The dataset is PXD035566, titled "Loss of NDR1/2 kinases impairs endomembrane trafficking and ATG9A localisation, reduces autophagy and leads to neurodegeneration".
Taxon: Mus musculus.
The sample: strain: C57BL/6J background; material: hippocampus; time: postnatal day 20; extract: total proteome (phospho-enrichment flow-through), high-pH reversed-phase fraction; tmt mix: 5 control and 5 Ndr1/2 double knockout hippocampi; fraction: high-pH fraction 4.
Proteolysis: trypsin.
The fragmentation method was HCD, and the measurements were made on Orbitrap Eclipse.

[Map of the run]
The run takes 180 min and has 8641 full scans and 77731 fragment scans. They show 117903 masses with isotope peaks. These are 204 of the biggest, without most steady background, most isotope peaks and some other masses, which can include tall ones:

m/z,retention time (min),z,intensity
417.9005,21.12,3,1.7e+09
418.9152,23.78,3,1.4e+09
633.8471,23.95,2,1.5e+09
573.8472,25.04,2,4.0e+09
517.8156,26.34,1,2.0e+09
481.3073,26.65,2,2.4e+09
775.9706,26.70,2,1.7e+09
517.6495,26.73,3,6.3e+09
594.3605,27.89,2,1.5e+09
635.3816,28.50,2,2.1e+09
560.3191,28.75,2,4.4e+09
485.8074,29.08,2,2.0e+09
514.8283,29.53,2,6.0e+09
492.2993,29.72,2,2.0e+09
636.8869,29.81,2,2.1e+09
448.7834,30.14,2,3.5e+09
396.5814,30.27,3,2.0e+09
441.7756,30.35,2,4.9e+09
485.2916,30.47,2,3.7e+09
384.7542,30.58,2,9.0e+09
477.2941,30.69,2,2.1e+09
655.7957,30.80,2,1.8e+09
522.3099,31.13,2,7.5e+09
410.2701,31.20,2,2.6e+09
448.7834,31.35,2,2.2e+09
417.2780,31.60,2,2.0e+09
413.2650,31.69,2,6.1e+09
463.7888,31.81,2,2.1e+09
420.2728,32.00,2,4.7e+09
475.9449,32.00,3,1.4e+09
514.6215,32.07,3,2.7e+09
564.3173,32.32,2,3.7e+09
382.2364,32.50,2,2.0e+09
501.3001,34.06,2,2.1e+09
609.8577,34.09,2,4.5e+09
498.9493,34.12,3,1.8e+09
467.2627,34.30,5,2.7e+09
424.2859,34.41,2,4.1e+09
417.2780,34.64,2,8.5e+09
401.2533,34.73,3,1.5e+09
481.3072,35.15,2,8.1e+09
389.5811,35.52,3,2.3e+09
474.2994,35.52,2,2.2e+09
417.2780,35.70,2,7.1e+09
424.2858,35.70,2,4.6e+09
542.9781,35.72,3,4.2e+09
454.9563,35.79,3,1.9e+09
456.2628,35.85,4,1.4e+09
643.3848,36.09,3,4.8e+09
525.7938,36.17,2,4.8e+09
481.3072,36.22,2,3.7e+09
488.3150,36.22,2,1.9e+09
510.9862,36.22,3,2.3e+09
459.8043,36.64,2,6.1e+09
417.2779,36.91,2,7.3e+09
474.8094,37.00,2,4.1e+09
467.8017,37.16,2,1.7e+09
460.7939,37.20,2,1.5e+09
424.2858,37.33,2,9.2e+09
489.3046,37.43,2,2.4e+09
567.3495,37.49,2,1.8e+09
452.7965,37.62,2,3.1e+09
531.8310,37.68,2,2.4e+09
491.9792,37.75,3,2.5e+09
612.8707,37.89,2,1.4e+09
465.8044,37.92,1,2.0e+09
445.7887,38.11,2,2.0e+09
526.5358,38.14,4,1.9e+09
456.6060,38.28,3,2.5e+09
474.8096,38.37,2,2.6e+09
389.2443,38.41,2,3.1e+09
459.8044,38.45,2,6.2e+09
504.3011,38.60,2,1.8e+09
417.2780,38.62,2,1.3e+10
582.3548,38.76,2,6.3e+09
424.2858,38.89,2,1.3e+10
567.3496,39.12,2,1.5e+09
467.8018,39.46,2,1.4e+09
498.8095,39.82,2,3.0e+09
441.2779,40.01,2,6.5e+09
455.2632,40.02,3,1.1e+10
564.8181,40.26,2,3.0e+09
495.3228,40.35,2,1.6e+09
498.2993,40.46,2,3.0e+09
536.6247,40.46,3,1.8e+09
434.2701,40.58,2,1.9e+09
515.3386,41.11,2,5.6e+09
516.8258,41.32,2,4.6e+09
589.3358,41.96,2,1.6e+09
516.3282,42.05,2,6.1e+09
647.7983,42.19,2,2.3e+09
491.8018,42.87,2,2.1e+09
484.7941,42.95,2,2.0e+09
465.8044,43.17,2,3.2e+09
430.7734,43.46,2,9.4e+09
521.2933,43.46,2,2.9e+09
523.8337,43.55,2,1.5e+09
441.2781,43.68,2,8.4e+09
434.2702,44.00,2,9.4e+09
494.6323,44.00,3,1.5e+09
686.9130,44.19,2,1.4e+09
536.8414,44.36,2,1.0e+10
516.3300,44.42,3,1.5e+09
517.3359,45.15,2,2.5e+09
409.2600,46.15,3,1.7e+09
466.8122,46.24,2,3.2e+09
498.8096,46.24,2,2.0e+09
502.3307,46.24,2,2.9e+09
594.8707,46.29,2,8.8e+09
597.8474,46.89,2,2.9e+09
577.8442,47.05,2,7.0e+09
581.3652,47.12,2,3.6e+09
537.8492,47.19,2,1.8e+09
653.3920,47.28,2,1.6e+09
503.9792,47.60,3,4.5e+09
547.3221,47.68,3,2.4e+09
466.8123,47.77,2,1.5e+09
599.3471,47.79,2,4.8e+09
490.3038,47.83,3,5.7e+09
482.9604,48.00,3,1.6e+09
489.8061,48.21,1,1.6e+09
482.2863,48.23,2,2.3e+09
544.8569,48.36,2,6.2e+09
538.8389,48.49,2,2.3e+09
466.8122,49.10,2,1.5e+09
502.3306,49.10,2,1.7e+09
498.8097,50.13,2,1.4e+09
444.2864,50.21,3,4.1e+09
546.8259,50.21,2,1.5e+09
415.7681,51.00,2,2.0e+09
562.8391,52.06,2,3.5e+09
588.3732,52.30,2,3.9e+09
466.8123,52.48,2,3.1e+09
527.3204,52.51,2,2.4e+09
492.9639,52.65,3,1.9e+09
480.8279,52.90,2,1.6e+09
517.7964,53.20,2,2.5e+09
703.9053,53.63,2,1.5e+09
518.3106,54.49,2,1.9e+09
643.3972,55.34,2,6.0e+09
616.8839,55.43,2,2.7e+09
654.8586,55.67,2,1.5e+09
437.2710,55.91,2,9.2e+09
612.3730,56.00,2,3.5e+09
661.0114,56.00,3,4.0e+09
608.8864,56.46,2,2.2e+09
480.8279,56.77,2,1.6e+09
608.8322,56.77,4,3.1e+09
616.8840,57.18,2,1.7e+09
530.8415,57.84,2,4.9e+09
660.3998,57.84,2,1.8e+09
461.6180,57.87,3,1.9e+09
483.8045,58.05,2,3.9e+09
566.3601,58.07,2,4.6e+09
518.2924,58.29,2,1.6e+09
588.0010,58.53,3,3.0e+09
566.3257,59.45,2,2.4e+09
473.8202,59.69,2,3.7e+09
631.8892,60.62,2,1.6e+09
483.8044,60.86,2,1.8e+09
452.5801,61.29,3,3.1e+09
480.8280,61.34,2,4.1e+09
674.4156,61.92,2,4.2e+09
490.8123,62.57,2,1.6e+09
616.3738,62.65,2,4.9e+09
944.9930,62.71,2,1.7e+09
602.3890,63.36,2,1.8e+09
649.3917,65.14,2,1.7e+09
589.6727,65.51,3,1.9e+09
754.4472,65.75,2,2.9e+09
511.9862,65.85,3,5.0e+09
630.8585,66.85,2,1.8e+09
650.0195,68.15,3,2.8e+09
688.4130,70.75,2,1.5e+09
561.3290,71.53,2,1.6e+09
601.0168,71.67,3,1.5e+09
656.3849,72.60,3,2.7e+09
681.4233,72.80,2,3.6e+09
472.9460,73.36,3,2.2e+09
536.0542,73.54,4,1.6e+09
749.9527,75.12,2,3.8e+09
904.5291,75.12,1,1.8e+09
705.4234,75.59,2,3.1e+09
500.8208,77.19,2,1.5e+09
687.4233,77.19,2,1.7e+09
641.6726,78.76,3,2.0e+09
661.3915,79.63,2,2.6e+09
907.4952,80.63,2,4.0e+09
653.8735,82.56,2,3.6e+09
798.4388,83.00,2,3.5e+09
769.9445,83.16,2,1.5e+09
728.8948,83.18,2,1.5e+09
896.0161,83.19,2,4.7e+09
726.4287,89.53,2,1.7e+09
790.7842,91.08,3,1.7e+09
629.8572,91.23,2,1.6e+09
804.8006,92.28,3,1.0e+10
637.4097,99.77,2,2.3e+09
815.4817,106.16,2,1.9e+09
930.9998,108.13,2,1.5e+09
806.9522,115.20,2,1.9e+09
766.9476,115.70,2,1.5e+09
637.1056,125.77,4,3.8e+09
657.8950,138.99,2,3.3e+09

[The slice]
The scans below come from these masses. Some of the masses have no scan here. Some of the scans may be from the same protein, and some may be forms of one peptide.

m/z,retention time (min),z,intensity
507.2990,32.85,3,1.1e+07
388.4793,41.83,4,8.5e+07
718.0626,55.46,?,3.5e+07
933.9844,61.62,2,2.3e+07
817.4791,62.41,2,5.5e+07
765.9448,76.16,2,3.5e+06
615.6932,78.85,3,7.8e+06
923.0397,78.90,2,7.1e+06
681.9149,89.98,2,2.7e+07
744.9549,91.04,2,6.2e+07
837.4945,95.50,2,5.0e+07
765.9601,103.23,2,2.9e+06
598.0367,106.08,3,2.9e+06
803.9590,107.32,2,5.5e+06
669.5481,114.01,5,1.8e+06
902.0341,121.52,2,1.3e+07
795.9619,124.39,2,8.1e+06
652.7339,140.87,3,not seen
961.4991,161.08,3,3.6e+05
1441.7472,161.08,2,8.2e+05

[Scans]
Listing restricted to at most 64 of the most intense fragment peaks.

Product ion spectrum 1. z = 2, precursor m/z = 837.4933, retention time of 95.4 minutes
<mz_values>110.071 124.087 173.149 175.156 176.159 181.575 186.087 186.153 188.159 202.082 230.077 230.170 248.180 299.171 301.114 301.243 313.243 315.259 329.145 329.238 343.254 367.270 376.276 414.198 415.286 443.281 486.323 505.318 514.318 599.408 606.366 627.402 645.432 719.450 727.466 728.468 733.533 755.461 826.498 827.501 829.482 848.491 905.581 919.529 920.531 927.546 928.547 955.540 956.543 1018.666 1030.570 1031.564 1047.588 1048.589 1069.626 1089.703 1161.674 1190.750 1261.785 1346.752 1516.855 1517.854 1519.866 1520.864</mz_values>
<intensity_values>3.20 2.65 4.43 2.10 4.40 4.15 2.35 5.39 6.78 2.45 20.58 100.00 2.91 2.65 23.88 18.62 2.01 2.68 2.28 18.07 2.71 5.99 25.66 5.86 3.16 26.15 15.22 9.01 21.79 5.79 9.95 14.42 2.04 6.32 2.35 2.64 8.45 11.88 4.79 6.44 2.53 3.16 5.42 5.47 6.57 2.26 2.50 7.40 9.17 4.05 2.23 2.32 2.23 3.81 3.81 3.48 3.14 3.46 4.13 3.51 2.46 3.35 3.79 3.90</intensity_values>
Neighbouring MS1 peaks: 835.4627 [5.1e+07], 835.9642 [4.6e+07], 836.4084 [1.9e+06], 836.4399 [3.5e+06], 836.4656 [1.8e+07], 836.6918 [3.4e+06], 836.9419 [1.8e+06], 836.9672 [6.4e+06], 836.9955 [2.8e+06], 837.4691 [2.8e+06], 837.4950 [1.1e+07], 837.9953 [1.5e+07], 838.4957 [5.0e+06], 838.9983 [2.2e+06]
Assignments:
376.28 y1 +K[TMT6plex]
505.32 y2 +E
606.37 y3 +T
719.45 y4 +L
848.49 y5 +E
919.53 y6 +A
1047.59 y7 +Q
329.24 b1 +[TMT6plex]-V
443.28 b2 +N
514.32 b3 +A
627.40 b4 +L
755.46 b5 +Q
826.50 b6 +A
955.54 b7 +E
1030.57 y7-NH3
301.24 a1
415.29 a2
486.32 a3
599.41 a4
727.47 a5
927.55 a7
299.17 int NAL
329.15 int QAE
230.17 cleaved tag
928.55 a7 iso1
Suggested sequence: [TMT6plex]-VNALQAELTEK[TMT6plex]
Probability: 0.99
Source protein: ERC protein 2 (Erc2, Q6PH08)

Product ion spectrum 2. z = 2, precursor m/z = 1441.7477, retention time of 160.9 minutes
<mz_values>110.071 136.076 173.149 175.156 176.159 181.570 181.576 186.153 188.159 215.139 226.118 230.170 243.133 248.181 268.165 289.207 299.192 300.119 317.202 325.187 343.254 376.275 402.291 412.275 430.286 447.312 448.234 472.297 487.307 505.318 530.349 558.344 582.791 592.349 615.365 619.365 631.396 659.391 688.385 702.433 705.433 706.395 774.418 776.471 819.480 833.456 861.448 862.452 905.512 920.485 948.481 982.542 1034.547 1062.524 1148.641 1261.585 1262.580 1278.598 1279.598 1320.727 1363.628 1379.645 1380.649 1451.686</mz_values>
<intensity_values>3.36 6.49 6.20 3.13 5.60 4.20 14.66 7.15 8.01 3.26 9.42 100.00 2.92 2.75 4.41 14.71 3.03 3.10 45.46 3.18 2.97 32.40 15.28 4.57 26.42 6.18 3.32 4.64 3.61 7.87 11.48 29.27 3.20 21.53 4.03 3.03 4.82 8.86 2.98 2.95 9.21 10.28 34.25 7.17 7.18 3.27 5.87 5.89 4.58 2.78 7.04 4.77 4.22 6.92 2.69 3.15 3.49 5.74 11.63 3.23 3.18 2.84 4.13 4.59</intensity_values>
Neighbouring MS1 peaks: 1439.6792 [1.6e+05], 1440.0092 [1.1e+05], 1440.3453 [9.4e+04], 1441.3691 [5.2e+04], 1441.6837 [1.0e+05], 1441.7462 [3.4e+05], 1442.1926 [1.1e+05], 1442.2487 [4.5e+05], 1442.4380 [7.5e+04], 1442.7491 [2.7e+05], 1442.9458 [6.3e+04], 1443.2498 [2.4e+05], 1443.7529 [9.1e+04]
Assignments:
376.28 y1 +K[TMT6plex]
505.32 y2 +E
592.35 y3 +S
705.43 y4 +L
776.47 y5 +A
905.51 y6 +E
1034.55 y7 +E
317.20 b1 +[TMT6plex]-S
430.29 b2 +L
558.34 b3 +Q
659.39 b4 +T
774.42 b5 +D
861.45 b6 +S
948.48 b7 +S
1062.52 b8 +N
1278.60 b10 +TD
1379.65 b11 +T
487.31 y2-H2O
412.28 b2-H2O
289.21 a1
402.29 a2
530.35 a3
631.40 a4
833.46 a6
920.49 a7
215.14 int TL
243.13 int LE
230.17 cleaved tag
862.45 b6 iso1
1380.65 b11 iso1
Suggested sequence: [TMT6plex]-SLQTDSSNTDTALATLEEALSEK[TMT6plex]
Probability: 0.99
Source protein: ERC protein 2 (Erc2, Q6PH08)

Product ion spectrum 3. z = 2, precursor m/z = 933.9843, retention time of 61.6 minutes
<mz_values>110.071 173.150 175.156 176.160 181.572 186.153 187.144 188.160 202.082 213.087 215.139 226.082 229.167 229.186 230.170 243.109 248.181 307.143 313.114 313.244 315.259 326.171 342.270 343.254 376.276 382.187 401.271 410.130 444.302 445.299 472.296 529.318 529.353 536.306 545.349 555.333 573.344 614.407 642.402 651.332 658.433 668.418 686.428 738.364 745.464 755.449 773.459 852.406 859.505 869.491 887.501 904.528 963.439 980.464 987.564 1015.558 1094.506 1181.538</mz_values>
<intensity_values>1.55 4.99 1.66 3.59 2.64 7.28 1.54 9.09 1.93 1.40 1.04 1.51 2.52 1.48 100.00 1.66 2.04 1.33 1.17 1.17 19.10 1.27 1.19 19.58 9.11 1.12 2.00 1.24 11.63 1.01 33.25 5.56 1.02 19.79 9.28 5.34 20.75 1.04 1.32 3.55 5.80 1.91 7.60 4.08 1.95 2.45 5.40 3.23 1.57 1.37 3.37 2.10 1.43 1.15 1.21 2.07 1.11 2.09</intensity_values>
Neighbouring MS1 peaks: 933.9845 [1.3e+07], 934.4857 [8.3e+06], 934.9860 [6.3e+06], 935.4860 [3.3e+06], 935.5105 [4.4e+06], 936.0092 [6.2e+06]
Assignments:
376.28 y1 +K[TMT6plex]
536.31 y2 +C[Carbamidomethyl]
651.33 y3 +D
738.36 y4 +S
852.41 y5 +N
980.46 y6 +Q
1094.51 y7 +N
1181.54 y8 +S
343.25 b1 +[TMT6plex]-L
472.30 b2 +E
573.34 b3 +T
686.43 b4 +L
773.46 b5 +S
887.50 b6 +N
1015.56 b7 +Q
963.44 y6-NH3
555.33 b3-H2O
668.42 b4-H2O
755.45 b5-H2O
869.49 b6-H2O
315.26 a1
444.30 a2
545.35 a3
658.43 a4
745.46 a5
859.51 a6
987.56 a7
187.14 int TL-CO
202.08 int SN
215.14 int TL
243.11 int NQ
230.17 cleaved tag
Suggested sequence: [TMT6plex]-LETLSNQNSDC[Carbamidomethyl]K[TMT6plex]
Probability: 0.99
Source protein: ERC protein 2 (Erc2, Q6PH08)

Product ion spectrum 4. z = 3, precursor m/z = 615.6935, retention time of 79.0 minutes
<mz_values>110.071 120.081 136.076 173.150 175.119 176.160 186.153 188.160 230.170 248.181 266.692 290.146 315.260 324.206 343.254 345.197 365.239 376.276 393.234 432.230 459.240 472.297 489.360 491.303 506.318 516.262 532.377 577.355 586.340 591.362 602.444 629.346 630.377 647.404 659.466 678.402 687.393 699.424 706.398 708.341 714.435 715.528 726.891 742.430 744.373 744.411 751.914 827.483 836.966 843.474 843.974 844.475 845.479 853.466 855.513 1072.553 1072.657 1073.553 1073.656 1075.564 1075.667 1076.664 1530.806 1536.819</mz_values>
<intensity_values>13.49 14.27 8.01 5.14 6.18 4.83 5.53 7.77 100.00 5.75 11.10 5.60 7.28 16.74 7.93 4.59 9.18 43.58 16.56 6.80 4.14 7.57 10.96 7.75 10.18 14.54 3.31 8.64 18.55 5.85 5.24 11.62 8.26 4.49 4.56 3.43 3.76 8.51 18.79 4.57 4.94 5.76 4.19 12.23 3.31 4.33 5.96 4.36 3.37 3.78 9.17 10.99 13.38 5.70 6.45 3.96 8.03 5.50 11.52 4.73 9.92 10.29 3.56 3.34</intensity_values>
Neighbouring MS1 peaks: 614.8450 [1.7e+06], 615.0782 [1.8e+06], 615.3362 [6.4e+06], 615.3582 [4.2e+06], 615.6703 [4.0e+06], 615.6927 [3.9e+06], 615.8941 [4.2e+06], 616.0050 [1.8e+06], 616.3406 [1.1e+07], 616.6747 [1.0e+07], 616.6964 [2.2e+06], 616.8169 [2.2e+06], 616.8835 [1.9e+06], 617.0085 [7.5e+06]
Assignments:
376.28 y1 +K[TMT6plex]
491.30 y2 +D
647.40 y3 +R
324.21 y3^2
343.25 b1 +[TMT6plex]-I
472.30 b2 +E
586.34 b3 +N
699.42 b4 +L
827.48 b5 +Q
630.38 y3-NH3
315.26 a1
230.17 cleaved tag
Suggested sequence: [TMT6plex]-IENLQEQLRDK[TMT6plex] selected as M+1
Probability: 0.99
Source protein: ERC protein 2 (Erc2, Q6PH08) (or a close relative)

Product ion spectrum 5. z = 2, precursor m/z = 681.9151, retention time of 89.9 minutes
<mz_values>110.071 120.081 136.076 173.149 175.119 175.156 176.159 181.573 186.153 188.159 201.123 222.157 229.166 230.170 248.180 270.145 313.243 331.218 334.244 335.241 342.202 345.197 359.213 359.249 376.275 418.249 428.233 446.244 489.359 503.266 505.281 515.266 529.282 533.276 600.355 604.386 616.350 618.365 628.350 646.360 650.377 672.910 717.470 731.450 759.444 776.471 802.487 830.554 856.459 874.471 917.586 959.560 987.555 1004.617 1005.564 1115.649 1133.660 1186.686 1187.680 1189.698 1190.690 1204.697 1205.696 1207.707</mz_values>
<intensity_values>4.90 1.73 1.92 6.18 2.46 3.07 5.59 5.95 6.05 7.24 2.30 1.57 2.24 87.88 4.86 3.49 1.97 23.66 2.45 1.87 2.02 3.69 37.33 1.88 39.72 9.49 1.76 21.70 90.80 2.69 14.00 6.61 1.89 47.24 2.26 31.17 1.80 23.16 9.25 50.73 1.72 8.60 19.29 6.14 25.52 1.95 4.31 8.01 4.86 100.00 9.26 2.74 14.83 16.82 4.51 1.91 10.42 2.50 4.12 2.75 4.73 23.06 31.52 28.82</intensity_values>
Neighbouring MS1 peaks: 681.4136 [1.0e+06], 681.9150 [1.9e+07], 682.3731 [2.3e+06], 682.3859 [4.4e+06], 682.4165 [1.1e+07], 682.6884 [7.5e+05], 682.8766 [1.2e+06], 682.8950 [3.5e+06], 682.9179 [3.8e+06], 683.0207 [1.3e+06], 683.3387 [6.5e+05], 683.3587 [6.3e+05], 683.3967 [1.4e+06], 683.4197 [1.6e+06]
Assignments:
376.28 y1 +K[TMT6plex]
489.36 y2 +L
604.39 y3 +D
717.47 y4 +I
830.55 y5 +L
917.59 y6 +S
1004.62 y7 +S
359.21 b1 +[TMT6plex]-E
446.24 b2 +S
533.28 b3 +S
646.36 b4 +L
759.44 b5 +I
874.47 b6 +D
987.56 b7 +L
359.25 y1-NH3
428.23 b2-H2O
515.27 b3-H2O
628.35 b4-H2O
856.46 b6-H2O
331.22 a1
418.25 a2
505.28 a3
618.37 a4
731.45 a5
959.56 a7
672.91 parent-H2O^2
201.12 int SL
342.20 int LID
230.17 cleaved tag
Suggested sequence: [TMT6plex]-ESSLIDLK[TMT6plex]
Probability: 0.99
Source protein: ERC protein 2 (Erc2, Q6PH08)

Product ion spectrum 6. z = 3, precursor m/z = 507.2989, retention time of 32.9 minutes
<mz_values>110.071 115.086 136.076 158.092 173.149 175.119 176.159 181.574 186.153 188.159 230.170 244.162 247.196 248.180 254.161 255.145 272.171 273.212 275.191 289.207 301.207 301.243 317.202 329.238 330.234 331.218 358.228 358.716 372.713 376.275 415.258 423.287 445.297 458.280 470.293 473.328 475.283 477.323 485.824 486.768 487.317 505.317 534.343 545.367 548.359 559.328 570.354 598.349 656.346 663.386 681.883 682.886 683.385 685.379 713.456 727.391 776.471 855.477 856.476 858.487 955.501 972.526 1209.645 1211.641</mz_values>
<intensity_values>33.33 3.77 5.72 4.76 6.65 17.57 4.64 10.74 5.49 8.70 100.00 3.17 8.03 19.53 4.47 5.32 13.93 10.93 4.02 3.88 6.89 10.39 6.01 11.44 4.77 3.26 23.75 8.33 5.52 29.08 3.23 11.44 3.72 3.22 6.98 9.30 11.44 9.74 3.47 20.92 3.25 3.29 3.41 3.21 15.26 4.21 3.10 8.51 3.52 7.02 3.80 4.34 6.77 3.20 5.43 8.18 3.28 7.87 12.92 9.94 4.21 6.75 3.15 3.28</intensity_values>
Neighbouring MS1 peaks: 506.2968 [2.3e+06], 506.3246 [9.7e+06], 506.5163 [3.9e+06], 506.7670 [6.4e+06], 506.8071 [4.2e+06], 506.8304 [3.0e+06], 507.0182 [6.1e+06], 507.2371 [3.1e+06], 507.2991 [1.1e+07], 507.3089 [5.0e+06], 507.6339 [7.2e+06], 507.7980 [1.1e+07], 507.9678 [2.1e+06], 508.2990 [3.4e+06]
Assignments:
376.28 y1 +K[TMT6plex]
477.32 y2 +T
548.36 y3 +A
663.39 y4 +D
776.47 y5 +L
331.22 b1 +[TMT6plex]-T
487.32 b2 +R
244.16 b2^2
372.71 b4^2 +QE
972.53 b6 +LD
486.77 b6^2
470.29 b2-NH3
598.35 b3-NH3
727.39 b4-NH3
955.50 b6-NH3
230.17 cleaved tag
Suggested sequence: [TMT6plex]-TRQELDATK[TMT6plex]
Probability: 0.99
Source protein: ERC protein 2 (Erc2, Q6PH08)

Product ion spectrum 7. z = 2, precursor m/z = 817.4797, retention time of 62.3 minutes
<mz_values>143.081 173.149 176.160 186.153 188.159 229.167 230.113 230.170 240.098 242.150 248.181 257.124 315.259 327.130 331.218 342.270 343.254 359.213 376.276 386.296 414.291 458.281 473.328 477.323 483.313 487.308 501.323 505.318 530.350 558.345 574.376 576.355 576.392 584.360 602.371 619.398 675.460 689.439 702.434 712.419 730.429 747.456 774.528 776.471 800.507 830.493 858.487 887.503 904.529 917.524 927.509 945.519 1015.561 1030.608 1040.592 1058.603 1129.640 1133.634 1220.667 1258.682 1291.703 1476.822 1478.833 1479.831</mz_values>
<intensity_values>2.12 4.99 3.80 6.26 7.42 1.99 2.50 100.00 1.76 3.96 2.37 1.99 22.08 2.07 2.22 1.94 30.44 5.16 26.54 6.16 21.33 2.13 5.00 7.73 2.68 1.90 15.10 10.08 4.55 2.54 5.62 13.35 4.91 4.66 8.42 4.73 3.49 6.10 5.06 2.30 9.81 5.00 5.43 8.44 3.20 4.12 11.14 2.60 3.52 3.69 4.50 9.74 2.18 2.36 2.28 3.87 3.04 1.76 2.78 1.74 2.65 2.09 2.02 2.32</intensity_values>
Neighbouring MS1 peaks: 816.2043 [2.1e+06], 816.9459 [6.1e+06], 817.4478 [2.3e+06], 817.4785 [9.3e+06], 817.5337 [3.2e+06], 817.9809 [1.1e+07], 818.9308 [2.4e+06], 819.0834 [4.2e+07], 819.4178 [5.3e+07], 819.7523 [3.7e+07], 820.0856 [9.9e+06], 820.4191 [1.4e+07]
Assignments:
376.28 y1 +K[TMT6plex]
505.32 y2 +E
576.36 y3 +A
689.44 y4 +L
776.47 y5 +S
904.53 y6 +Q
1133.63 y8 +TQ
1220.67 y9 +S
1291.70 y10 +A
343.25 b1 +[TMT6plex]-L
414.29 b2 +A
501.32 b3 +S
602.37 b4 +T
730.43 b5 +Q
858.49 b6 +Q
945.52 b7 +S
1058.60 b8 +L
1129.64 b9 +A
1258.68 b10 +E
487.31 y2-H2O
558.35 y3-H2O
887.50 y6-NH3
1015.56 y7-NH3
483.31 b3-H2O
584.36 b4-H2O
712.42 b5-H2O
927.51 b7-H2O
1040.59 b8-H2O
315.26 a1
386.30 a2
473.33 a3
574.38 a4
702.43 a5
830.49 a6
917.52 a7
1030.61 a8
230.11 int TQ
257.12 int QQ
230.17 cleaved tag
Suggested sequence: [TMT6plex]-LASTQQSLAEK[TMT6plex]
Probability: 0.99
Source protein: ERC protein 2 (Erc2, Q6PH08)

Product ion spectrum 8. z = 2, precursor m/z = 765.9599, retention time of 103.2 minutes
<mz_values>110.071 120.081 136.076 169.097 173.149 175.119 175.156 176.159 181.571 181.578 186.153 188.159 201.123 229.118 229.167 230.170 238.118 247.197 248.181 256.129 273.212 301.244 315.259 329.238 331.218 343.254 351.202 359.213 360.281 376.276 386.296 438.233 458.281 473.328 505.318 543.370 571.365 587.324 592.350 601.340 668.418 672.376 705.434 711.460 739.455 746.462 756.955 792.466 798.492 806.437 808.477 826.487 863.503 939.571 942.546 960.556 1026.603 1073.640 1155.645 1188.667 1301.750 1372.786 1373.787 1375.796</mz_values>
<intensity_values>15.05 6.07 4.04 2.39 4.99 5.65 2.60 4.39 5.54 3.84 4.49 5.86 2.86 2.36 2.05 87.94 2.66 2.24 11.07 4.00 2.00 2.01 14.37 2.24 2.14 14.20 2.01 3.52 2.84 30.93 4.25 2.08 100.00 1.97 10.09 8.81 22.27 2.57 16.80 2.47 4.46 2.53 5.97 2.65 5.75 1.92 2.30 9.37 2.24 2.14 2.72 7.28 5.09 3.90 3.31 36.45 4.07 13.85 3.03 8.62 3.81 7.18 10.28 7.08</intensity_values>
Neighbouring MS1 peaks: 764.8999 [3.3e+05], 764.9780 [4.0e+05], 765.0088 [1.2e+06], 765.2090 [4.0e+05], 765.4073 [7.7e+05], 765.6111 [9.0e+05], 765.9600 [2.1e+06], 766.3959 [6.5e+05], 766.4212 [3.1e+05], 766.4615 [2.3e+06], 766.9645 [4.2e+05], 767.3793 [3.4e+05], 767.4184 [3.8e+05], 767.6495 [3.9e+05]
Assignments:
376.28 y1 +K[TMT6plex]
505.32 y2 +E
592.35 y3 +S
705.43 y4 +L
792.47 y5 +S
863.50 y6 +A
960.56 y7 +P
1073.64 y8 +L
1188.67 y9 +D
343.25 b1 +[TMT6plex]-I
458.28 b2 +D
571.37 b3 +L
668.42 b4 +P
739.46 b5 +A
826.49 b6 +S
939.57 b7 +L
1026.60 b8 +S
1155.65 b9 +E
942.55 y7-H2O
808.48 b6-H2O
315.26 a1
543.37 a3
711.46 a5
798.49 a6
756.96 parent-H2O^2
169.10 int PA
201.12 int SL
229.12 int DL
238.12 int PAS-H2O
256.13 int PAS
230.17 cleaved tag
Suggested sequence: [TMT6plex]-IDLPASLSEK[TMT6plex]
Probability: 0.99
Source protein: DENN domain-containing protein 5B (Dennd5b, A2RSQ0)

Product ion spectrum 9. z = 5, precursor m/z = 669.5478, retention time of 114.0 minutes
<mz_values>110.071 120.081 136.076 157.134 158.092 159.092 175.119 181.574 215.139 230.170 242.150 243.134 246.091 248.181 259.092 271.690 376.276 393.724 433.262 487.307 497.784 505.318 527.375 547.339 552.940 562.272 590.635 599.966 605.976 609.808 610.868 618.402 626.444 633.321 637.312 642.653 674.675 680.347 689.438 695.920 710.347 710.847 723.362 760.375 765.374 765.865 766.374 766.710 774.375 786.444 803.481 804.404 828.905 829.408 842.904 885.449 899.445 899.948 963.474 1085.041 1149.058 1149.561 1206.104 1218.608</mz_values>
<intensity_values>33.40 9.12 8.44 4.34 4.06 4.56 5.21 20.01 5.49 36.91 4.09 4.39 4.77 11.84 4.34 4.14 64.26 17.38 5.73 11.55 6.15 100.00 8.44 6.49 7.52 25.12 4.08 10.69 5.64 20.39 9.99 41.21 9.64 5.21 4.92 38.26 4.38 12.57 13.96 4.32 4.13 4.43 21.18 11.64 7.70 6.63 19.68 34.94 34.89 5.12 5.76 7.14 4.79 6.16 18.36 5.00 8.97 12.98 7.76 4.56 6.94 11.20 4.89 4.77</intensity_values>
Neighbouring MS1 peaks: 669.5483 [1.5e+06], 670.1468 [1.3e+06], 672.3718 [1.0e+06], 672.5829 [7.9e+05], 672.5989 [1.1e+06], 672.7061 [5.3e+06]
Assignments:
376.28 y1 +K[TMT6plex]
505.32 y2 +E
618.40 y3 +L
689.44 y4 +A
803.48 y5 +N
271.69 b2^2 +[TMT6plex]-RR
786.44 b4 +ED
393.72 b4^2
1218.61 b8
609.81 b8^2
710.35 b10^2 +NS
774.38 b11^2 +Q
842.90 b12^2 +H
562.27 b12^3
899.45 b13^2 +L
599.97 b13^3
963.47 b14^2 +Q
642.65 b14^3
680.35 b15^3 +I
723.36 b16^3 +E
1149.06 b17^2 +E
766.37 b17^3
487.31 y2-H2O
765.37 b11-H2O^2
765.87 b11-NH3^2
215.14 int IE-CO
242.15 int LQ
243.13 int IE
246.09 int MN
259.09 int EE
110.07 imm(H)
230.17 cleaved tag
710.85 b10^2 iso1
766.71 b17^3 iso1
899.95 b13^2 iso1
1149.56 b17^2 iso1
Suggested sequence: [TMT6plex]-RREDSMVDNSQHLQIEELMNALEK[TMT6plex]
Probability: 0.99
Source protein: ERC protein 2 (Erc2, Q6PH08)

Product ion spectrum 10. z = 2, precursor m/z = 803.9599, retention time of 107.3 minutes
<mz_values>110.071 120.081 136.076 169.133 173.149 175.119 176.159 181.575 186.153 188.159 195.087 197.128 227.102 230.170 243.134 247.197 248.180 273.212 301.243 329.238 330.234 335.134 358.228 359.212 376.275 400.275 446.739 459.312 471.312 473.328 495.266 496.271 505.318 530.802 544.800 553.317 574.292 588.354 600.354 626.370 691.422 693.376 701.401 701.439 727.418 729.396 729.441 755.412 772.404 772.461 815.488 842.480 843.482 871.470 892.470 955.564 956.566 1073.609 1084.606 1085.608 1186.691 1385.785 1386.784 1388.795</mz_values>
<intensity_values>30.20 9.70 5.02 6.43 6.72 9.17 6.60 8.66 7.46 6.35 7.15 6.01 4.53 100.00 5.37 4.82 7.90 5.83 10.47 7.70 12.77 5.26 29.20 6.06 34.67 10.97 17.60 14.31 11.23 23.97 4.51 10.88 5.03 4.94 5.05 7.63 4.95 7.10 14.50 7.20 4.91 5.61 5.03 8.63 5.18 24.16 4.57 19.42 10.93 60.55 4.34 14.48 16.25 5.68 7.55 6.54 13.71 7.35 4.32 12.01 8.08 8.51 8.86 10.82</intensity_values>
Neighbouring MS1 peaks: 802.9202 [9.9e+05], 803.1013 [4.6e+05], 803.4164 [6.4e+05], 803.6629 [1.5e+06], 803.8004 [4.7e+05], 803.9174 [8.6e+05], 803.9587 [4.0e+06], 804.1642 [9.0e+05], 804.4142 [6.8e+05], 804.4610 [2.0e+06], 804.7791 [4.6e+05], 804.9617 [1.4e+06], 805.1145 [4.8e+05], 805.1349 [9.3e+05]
Assignments:
376.28 y1 +K[TMT6plex]
358.23 b1 +[TMT6plex]-Q
471.31 b2 +L
600.35 b3 +E
729.40 b4 +E
842.48 b5 +I
955.56 b6 +L
1084.61 b7 +E
459.31 y2-CH4SO
588.35 y3-CH4SO
701.44 y4-CH4SO
330.23 a1
701.40 a4
230.17 cleaved tag
Suggested sequence: [TMT6plex]-QLEEILEM[Oxidation]K[TMT6plex]
Probability: 0.99
Source protein: ERC protein 2 (Erc2, Q6PH08)

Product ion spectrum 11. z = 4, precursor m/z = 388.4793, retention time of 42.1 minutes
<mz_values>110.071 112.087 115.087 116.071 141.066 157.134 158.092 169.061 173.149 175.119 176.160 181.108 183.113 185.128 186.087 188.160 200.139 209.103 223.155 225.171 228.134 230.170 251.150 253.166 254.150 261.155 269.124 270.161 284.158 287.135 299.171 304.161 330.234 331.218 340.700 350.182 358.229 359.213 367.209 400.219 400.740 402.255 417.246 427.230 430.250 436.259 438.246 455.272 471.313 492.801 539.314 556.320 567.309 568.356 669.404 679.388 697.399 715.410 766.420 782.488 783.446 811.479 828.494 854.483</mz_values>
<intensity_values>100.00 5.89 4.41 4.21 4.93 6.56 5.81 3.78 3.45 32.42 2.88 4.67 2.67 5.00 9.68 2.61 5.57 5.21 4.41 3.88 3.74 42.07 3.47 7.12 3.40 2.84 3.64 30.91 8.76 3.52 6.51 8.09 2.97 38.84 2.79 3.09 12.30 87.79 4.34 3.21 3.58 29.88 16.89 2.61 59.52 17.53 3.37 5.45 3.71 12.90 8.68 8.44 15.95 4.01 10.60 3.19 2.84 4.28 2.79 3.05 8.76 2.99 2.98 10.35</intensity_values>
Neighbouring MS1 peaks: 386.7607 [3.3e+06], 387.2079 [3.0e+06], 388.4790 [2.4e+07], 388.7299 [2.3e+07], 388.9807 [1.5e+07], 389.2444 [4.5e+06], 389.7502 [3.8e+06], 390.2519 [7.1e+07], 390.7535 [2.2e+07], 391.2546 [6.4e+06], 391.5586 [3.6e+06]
Assignments:
175.12 y1 +R
304.16 y2 +E
417.25 y3 +I
400.74 y6^2 +NLR
436.26 y7^2 +A
492.80 y8^2 +L
359.21 b1 +[TMT6plex]-E
430.25 b2 +A
567.31 b3 +H
284.16 b3^2
340.70 b4^2 +L
158.09 y1-NH3
287.14 y2-NH3
400.22 y3-NH3
556.32 y4-NH3
669.40 y5-NH3
783.45 y6-NH3
854.48 y7-NH3
367.21 b5-H2O^2
331.22 a1
402.26 a2
539.31 a3
157.13 int LA-CO
181.11 int AH-CO
185.13 int LA
186.09 int AN
200.14 int NL-CO
209.10 int AH
223.16 int HL-CO
228.13 int NL
251.15 int HL
299.17 int LAN
455.27 int ANLR
110.07 imm(H)
112.09 imm(R-NH3)
230.17 cleaved tag
Suggested sequence: [TMT6plex]-EAHLANLRIER
Probability: 0.99
Source protein: ERC protein 2 (Erc2, Q6PH08)

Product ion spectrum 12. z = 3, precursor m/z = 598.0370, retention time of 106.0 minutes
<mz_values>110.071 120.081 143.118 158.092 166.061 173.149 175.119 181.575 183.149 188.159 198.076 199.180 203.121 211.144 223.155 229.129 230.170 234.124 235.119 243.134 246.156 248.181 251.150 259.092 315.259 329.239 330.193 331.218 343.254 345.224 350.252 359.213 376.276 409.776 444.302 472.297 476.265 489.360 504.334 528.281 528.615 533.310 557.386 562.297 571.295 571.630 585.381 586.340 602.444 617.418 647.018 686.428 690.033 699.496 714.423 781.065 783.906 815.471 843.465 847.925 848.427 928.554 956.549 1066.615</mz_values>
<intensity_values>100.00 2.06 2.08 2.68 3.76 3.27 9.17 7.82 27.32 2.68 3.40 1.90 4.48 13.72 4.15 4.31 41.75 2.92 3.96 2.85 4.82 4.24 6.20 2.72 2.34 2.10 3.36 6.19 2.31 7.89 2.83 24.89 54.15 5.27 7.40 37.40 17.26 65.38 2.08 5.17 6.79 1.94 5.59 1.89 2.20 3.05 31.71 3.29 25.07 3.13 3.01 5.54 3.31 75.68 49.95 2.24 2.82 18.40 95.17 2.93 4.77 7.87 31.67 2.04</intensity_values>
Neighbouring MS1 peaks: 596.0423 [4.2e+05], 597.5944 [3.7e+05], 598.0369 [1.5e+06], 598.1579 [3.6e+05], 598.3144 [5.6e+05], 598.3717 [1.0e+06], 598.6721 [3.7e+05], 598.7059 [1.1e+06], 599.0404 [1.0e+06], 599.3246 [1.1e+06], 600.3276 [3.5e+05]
Assignments:
376.28 y1 +K[TMT6plex]
489.36 y2 +I
602.44 y3 +I
699.50 y4 +P
350.25 y4^2
359.21 b1 +[TMT6plex]-E
472.30 b2 +L
585.38 b3 +I
714.42 b4 +E
843.47 b5 +E
956.55 b6 +L
331.22 a1
444.30 a2
557.39 a3
686.43 a4
815.47 a5
928.55 a6
183.15 int PI-CO
211.14 int PI
223.16 int LH-CO
235.12 int HP
243.13 int IE
251.15 int LH
259.09 int EE
110.07 imm(H)
230.17 cleaved tag
Suggested sequence: [TMT6plex]-ELIEELHPIIK[TMT6plex]
Probability: 0.99
Source protein: FRY like transcription coactivator (Fryl, F8VQ05)

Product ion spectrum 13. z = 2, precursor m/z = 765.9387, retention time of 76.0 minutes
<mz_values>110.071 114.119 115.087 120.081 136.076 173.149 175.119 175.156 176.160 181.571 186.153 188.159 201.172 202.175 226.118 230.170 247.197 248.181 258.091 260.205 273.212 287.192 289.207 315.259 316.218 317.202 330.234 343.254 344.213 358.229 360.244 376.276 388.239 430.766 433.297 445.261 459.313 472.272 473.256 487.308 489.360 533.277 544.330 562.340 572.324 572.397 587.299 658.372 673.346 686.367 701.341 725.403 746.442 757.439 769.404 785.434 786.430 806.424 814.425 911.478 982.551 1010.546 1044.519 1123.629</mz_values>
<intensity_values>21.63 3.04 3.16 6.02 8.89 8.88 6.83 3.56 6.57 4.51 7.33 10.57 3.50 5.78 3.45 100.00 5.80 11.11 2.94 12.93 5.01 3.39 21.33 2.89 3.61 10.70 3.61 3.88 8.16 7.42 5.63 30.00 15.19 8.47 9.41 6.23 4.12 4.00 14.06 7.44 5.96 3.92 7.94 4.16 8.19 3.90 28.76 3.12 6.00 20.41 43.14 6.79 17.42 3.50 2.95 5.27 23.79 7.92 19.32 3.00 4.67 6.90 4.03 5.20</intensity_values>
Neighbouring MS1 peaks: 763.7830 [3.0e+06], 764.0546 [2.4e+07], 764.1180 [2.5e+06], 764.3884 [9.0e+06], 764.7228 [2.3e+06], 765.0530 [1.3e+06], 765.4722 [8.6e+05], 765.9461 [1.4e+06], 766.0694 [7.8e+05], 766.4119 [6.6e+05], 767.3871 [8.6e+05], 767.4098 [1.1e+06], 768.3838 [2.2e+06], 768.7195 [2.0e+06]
Assignments:
376.28 y1 +K[TMT6plex]
489.36 y2 +L
746.44 y4 +PC[Carbamidomethyl]
344.21 b1 +[TMT6plex]-N
473.26 b2 +E
572.32 b3 +V
686.37 b4 +N
785.43 b5 +V
316.22 a1
445.26 a2
544.33 a3
658.37 a4
757.44 a5
230.17 cleaved tag
Suggested sequence: [TMT6plex]-NEVNVPC[Carbamidomethyl]LK[TMT6plex]
Probability: 0.99
Source protein: FRY like transcription coactivator (Fryl, F8VQ05)

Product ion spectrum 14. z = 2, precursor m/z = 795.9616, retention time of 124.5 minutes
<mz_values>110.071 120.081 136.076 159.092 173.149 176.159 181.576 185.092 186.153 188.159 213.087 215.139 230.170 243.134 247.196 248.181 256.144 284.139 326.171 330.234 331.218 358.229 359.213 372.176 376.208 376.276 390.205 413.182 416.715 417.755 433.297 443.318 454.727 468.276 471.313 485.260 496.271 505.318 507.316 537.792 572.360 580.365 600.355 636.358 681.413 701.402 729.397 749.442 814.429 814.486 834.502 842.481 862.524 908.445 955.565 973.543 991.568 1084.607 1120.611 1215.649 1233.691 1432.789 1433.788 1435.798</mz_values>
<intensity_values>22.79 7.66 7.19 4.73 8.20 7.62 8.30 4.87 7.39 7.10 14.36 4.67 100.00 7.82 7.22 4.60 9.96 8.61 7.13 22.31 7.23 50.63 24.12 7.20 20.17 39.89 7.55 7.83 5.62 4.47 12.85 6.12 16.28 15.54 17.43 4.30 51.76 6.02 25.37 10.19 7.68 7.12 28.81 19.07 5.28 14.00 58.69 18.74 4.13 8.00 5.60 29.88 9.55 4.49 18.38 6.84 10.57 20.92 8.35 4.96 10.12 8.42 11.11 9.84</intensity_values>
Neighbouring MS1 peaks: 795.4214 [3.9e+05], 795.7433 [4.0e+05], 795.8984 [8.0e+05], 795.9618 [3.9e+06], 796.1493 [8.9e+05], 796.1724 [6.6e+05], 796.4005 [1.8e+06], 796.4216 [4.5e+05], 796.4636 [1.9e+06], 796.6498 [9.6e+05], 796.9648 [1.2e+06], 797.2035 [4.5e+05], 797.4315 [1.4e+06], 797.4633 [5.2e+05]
Relative to scan 10, the neutral mass is about 16.00 Da lighter. Shared peaks include scan 10's b1, b2, b3, b4, b5, b6, b7 and y1.
Assignments:
376.28 y1 +K[TMT6plex]
507.32 y2 +M
636.36 y3 +E
749.44 y4 +L
862.52 y5 +I
991.57 y6 +E
1120.61 y7 +E
1233.69 y8 +L
358.23 b1 +[TMT6plex]-Q
471.31 b2 +L
600.36 b3 +E
729.40 b4 +E
842.48 b5 +I
955.57 b6 +L
1084.61 b7 +E
1215.65 b8 +M
330.23 a1
443.32 a2
572.36 a3
701.40 a4
814.49 a5
215.14 int LE-CO
243.13 int LE
372.18 int LEE
485.26 int LEEI
230.17 cleaved tag
Suggested sequence: [TMT6plex]-QLEEILEMK[TMT6plex]
Probability: 0.99
Source protein: ERC protein 2 (Erc2, Q6PH08)

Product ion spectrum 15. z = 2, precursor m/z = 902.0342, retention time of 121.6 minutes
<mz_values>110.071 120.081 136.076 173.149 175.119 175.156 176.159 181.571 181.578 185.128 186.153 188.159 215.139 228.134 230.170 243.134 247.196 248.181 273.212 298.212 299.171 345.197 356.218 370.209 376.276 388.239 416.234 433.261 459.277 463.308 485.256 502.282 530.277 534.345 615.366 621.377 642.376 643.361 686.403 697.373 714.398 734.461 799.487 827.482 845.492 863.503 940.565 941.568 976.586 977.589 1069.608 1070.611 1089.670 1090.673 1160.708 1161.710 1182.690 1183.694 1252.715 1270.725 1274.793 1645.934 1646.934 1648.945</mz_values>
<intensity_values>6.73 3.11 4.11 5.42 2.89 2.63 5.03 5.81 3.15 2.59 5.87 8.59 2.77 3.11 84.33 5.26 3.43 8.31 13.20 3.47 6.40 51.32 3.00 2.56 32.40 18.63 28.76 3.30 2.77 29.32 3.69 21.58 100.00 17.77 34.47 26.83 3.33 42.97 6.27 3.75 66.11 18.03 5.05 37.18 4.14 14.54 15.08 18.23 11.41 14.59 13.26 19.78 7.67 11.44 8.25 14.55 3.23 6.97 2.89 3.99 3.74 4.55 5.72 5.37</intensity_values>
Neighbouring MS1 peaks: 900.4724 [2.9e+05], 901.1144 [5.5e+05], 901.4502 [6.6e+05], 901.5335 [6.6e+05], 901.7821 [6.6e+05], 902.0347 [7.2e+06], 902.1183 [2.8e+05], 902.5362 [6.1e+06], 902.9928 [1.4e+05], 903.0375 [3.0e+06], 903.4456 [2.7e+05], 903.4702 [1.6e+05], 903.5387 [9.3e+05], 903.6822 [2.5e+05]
Assignments:
376.28 y1 +K[TMT6plex]
463.31 y2 +S
534.35 y3 +A
621.38 y4 +S
734.46 y5 +L
863.50 y6 +E
976.59 y7 +L
1089.67 y8 +L
1160.71 y9 +A
345.20 b1 +[TMT6plex]-D
416.23 b2 +A
530.28 b3 +N
643.36 b4 +I
714.40 b5 +A
827.48 b6 +L
940.57 b7 +L
1069.61 b8 +E
1182.69 b9 +L
845.49 y6-H2O
697.37 b5-NH3
388.24 a2
502.28 a3
615.37 a4
686.40 a5
799.49 a6
185.13 int IA
215.14 int LE-CO
228.13 int NI
243.13 int LE
298.21 int IAL
299.17 int ANI
356.22 int LLE
370.21 int ANIA
230.17 cleaved tag
Suggested sequence: [TMT6plex]-DANIALLELSASK[TMT6plex]
Probability: 0.99
Source protein: ERC protein 2 (Erc2, Q6PH08)

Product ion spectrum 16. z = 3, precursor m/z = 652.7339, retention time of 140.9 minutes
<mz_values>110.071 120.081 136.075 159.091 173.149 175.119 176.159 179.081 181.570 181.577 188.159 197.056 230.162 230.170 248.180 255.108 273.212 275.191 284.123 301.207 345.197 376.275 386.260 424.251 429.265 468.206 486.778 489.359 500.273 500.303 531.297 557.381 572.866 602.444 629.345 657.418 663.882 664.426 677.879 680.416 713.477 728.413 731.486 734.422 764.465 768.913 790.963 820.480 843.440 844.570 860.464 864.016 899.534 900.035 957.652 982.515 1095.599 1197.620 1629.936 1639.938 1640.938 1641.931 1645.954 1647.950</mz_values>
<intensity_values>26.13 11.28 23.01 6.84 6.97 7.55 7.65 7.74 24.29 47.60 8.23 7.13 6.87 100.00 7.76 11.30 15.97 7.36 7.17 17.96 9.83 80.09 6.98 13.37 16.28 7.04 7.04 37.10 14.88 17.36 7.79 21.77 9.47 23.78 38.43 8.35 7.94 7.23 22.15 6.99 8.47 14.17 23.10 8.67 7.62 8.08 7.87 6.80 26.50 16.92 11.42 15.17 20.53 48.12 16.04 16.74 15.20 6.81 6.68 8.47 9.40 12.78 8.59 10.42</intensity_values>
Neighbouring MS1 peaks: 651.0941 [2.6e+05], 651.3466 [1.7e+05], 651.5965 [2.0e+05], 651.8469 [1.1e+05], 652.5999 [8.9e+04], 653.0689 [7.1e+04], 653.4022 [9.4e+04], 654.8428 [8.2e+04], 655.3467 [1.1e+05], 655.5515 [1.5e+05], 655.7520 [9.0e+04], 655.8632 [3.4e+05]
Assignments:
376.28 y1 +K[TMT6plex]
489.36 y2 +L
602.44 y3 +I
731.49 y4 +E
844.57 y5 +L
957.65 y6 +L
557.38 y7^2 +R
664.43 y9^2 +VD
764.47 y11^2 +AE
301.21 b1 +[TMT6plex]-A
429.27 b2 +Q
500.30 b3 +A
629.35 b4 +E
728.41 b5 +V
843.44 b6 +D
500.27 b7^2 +R
677.88 b10^2 +LLE
734.42 b11^2 +I
790.96 b12^2 +L
713.48 y4-H2O
982.52 b7-NH3
1095.60 b8-NH3
273.21 a1
230.17 cleaved tag
Suggested sequence: [TMT6plex]-AQAEVDRLLEILK[TMT6plex]
Probability: 0.99
Source protein: ERC protein 2 (Erc2, Q6PH08)

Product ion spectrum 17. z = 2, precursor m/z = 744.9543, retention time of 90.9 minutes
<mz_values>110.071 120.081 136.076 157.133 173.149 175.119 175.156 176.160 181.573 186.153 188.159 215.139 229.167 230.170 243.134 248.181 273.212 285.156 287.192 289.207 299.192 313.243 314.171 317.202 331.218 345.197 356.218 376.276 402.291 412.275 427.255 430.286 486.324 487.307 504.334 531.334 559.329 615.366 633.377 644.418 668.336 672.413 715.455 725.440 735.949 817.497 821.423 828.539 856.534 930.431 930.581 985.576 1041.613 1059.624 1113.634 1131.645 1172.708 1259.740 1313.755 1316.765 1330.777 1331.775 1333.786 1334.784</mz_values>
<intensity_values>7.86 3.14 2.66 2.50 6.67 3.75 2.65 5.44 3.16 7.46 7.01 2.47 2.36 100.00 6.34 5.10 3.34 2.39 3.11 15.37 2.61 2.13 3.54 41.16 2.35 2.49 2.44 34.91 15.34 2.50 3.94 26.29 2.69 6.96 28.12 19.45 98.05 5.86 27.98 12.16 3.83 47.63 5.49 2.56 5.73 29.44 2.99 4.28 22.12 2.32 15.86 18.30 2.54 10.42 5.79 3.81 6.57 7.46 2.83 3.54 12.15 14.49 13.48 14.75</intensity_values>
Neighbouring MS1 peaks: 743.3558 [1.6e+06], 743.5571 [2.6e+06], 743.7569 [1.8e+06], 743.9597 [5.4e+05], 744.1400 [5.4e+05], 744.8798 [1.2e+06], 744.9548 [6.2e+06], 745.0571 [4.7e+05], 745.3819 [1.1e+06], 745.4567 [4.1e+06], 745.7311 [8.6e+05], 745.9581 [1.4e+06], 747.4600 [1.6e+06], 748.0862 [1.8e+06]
Assignments:
376.28 y1 +K[TMT6plex]
504.33 y2 +Q
633.38 y3 +E
817.50 y5 +AI
930.58 y6 +I
1059.62 y7 +E
1172.71 y8 +L
317.20 b1 +[TMT6plex]-S
430.29 b2 +L
559.33 b3 +E
672.41 b4 +I
856.53 b6 +AI
985.58 b7 +E
1113.63 b8 +Q
486.32 y2-H2O
487.31 y2-NH3
615.37 y3-H2O
1041.61 y7-H2O
412.28 b2-H2O
725.44 b5-H2O
289.21 a1
402.29 a2
531.33 a3
644.42 a4
828.54 a6
735.95 parent-H2O^2
215.14 int LE-CO
243.13 int LE
314.17 int EIA
356.22 int LEI
427.26 int LEIA
230.17 cleaved tag
Suggested sequence: [TMT6plex]-SLEIAIEQK[TMT6plex]
Probability: 0.99
Source protein: ERC protein 2 (Erc2, Q6PH08)

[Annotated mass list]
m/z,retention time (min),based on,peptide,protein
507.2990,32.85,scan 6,[TMT6plex]-TRQELDATK[TMT6plex],Erc2
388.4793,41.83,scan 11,[TMT6plex]-EAHLANLRIER,Erc2
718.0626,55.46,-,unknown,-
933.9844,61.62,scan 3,[TMT6plex]-LETLSNQNSDC[Carbamidomethyl]K[TMT6plex],Erc2
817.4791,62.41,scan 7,[TMT6plex]-LASTQQSLAEK[TMT6plex],Erc2
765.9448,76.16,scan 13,[TMT6plex]-NEVNVPC[Carbamidomethyl]LK[TMT6plex],Fryl
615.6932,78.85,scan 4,[TMT6plex]-IENLQEQLRDK[TMT6plex] selected as M+1,Erc2 (or a close relative)
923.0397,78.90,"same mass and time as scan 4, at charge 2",[TMT6plex]-IENLQEQLRDK[TMT6plex] selected as M+1,Erc2 (or a close relative)
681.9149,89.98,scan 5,[TMT6plex]-ESSLIDLK[TMT6plex],Erc2
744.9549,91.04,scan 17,[TMT6plex]-SLEIAIEQK[TMT6plex],Erc2
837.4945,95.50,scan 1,[TMT6plex]-VNALQAELTEK[TMT6plex],Erc2
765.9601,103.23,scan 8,[TMT6plex]-IDLPASLSEK[TMT6plex],Dennd5b
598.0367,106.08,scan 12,[TMT6plex]-ELIEELHPIIK[TMT6plex],Fryl
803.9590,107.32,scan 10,[TMT6plex]-QLEEILEM[Oxidation]K[TMT6plex],Erc2
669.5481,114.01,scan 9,[TMT6plex]-RREDSMVDNSQHLQIEELMNALEK[TMT6plex],Erc2
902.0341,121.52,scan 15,[TMT6plex]-DANIALLELSASK[TMT6plex],Erc2
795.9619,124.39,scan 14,[TMT6plex]-QLEEILEMK[TMT6plex],Erc2
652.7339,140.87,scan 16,[TMT6plex]-AQAEVDRLLEILK[TMT6plex],Erc2
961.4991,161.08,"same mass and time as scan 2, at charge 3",[TMT6plex]-SLQTDSSNTDTALATLEEALSEK[TMT6plex],Erc2
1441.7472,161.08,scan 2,[TMT6plex]-SLQTDSSNTDTALATLEEALSEK[TMT6plex],Erc2

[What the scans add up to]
- Scans 1, 2, 3, 4, 5, 6, 7, 9, 10, 11, 14, 15, 16 and 17: 13 peptides of ERC protein 2 (Erc2, Q6PH08). These scans cover residues 457-468, 548-558, 571-593, 629-647, 666-674, 722-734, 788-820, 823-844, 847-855 and 867-879 of its 957 residues. 1 of the peptides could also come from a close relative.
- Scans 12 and 13: 2 peptides of FRY like transcription coactivator (Fryl, F8VQ05). These scans cover residues 282-290 and 951-961 of its 3007 residues.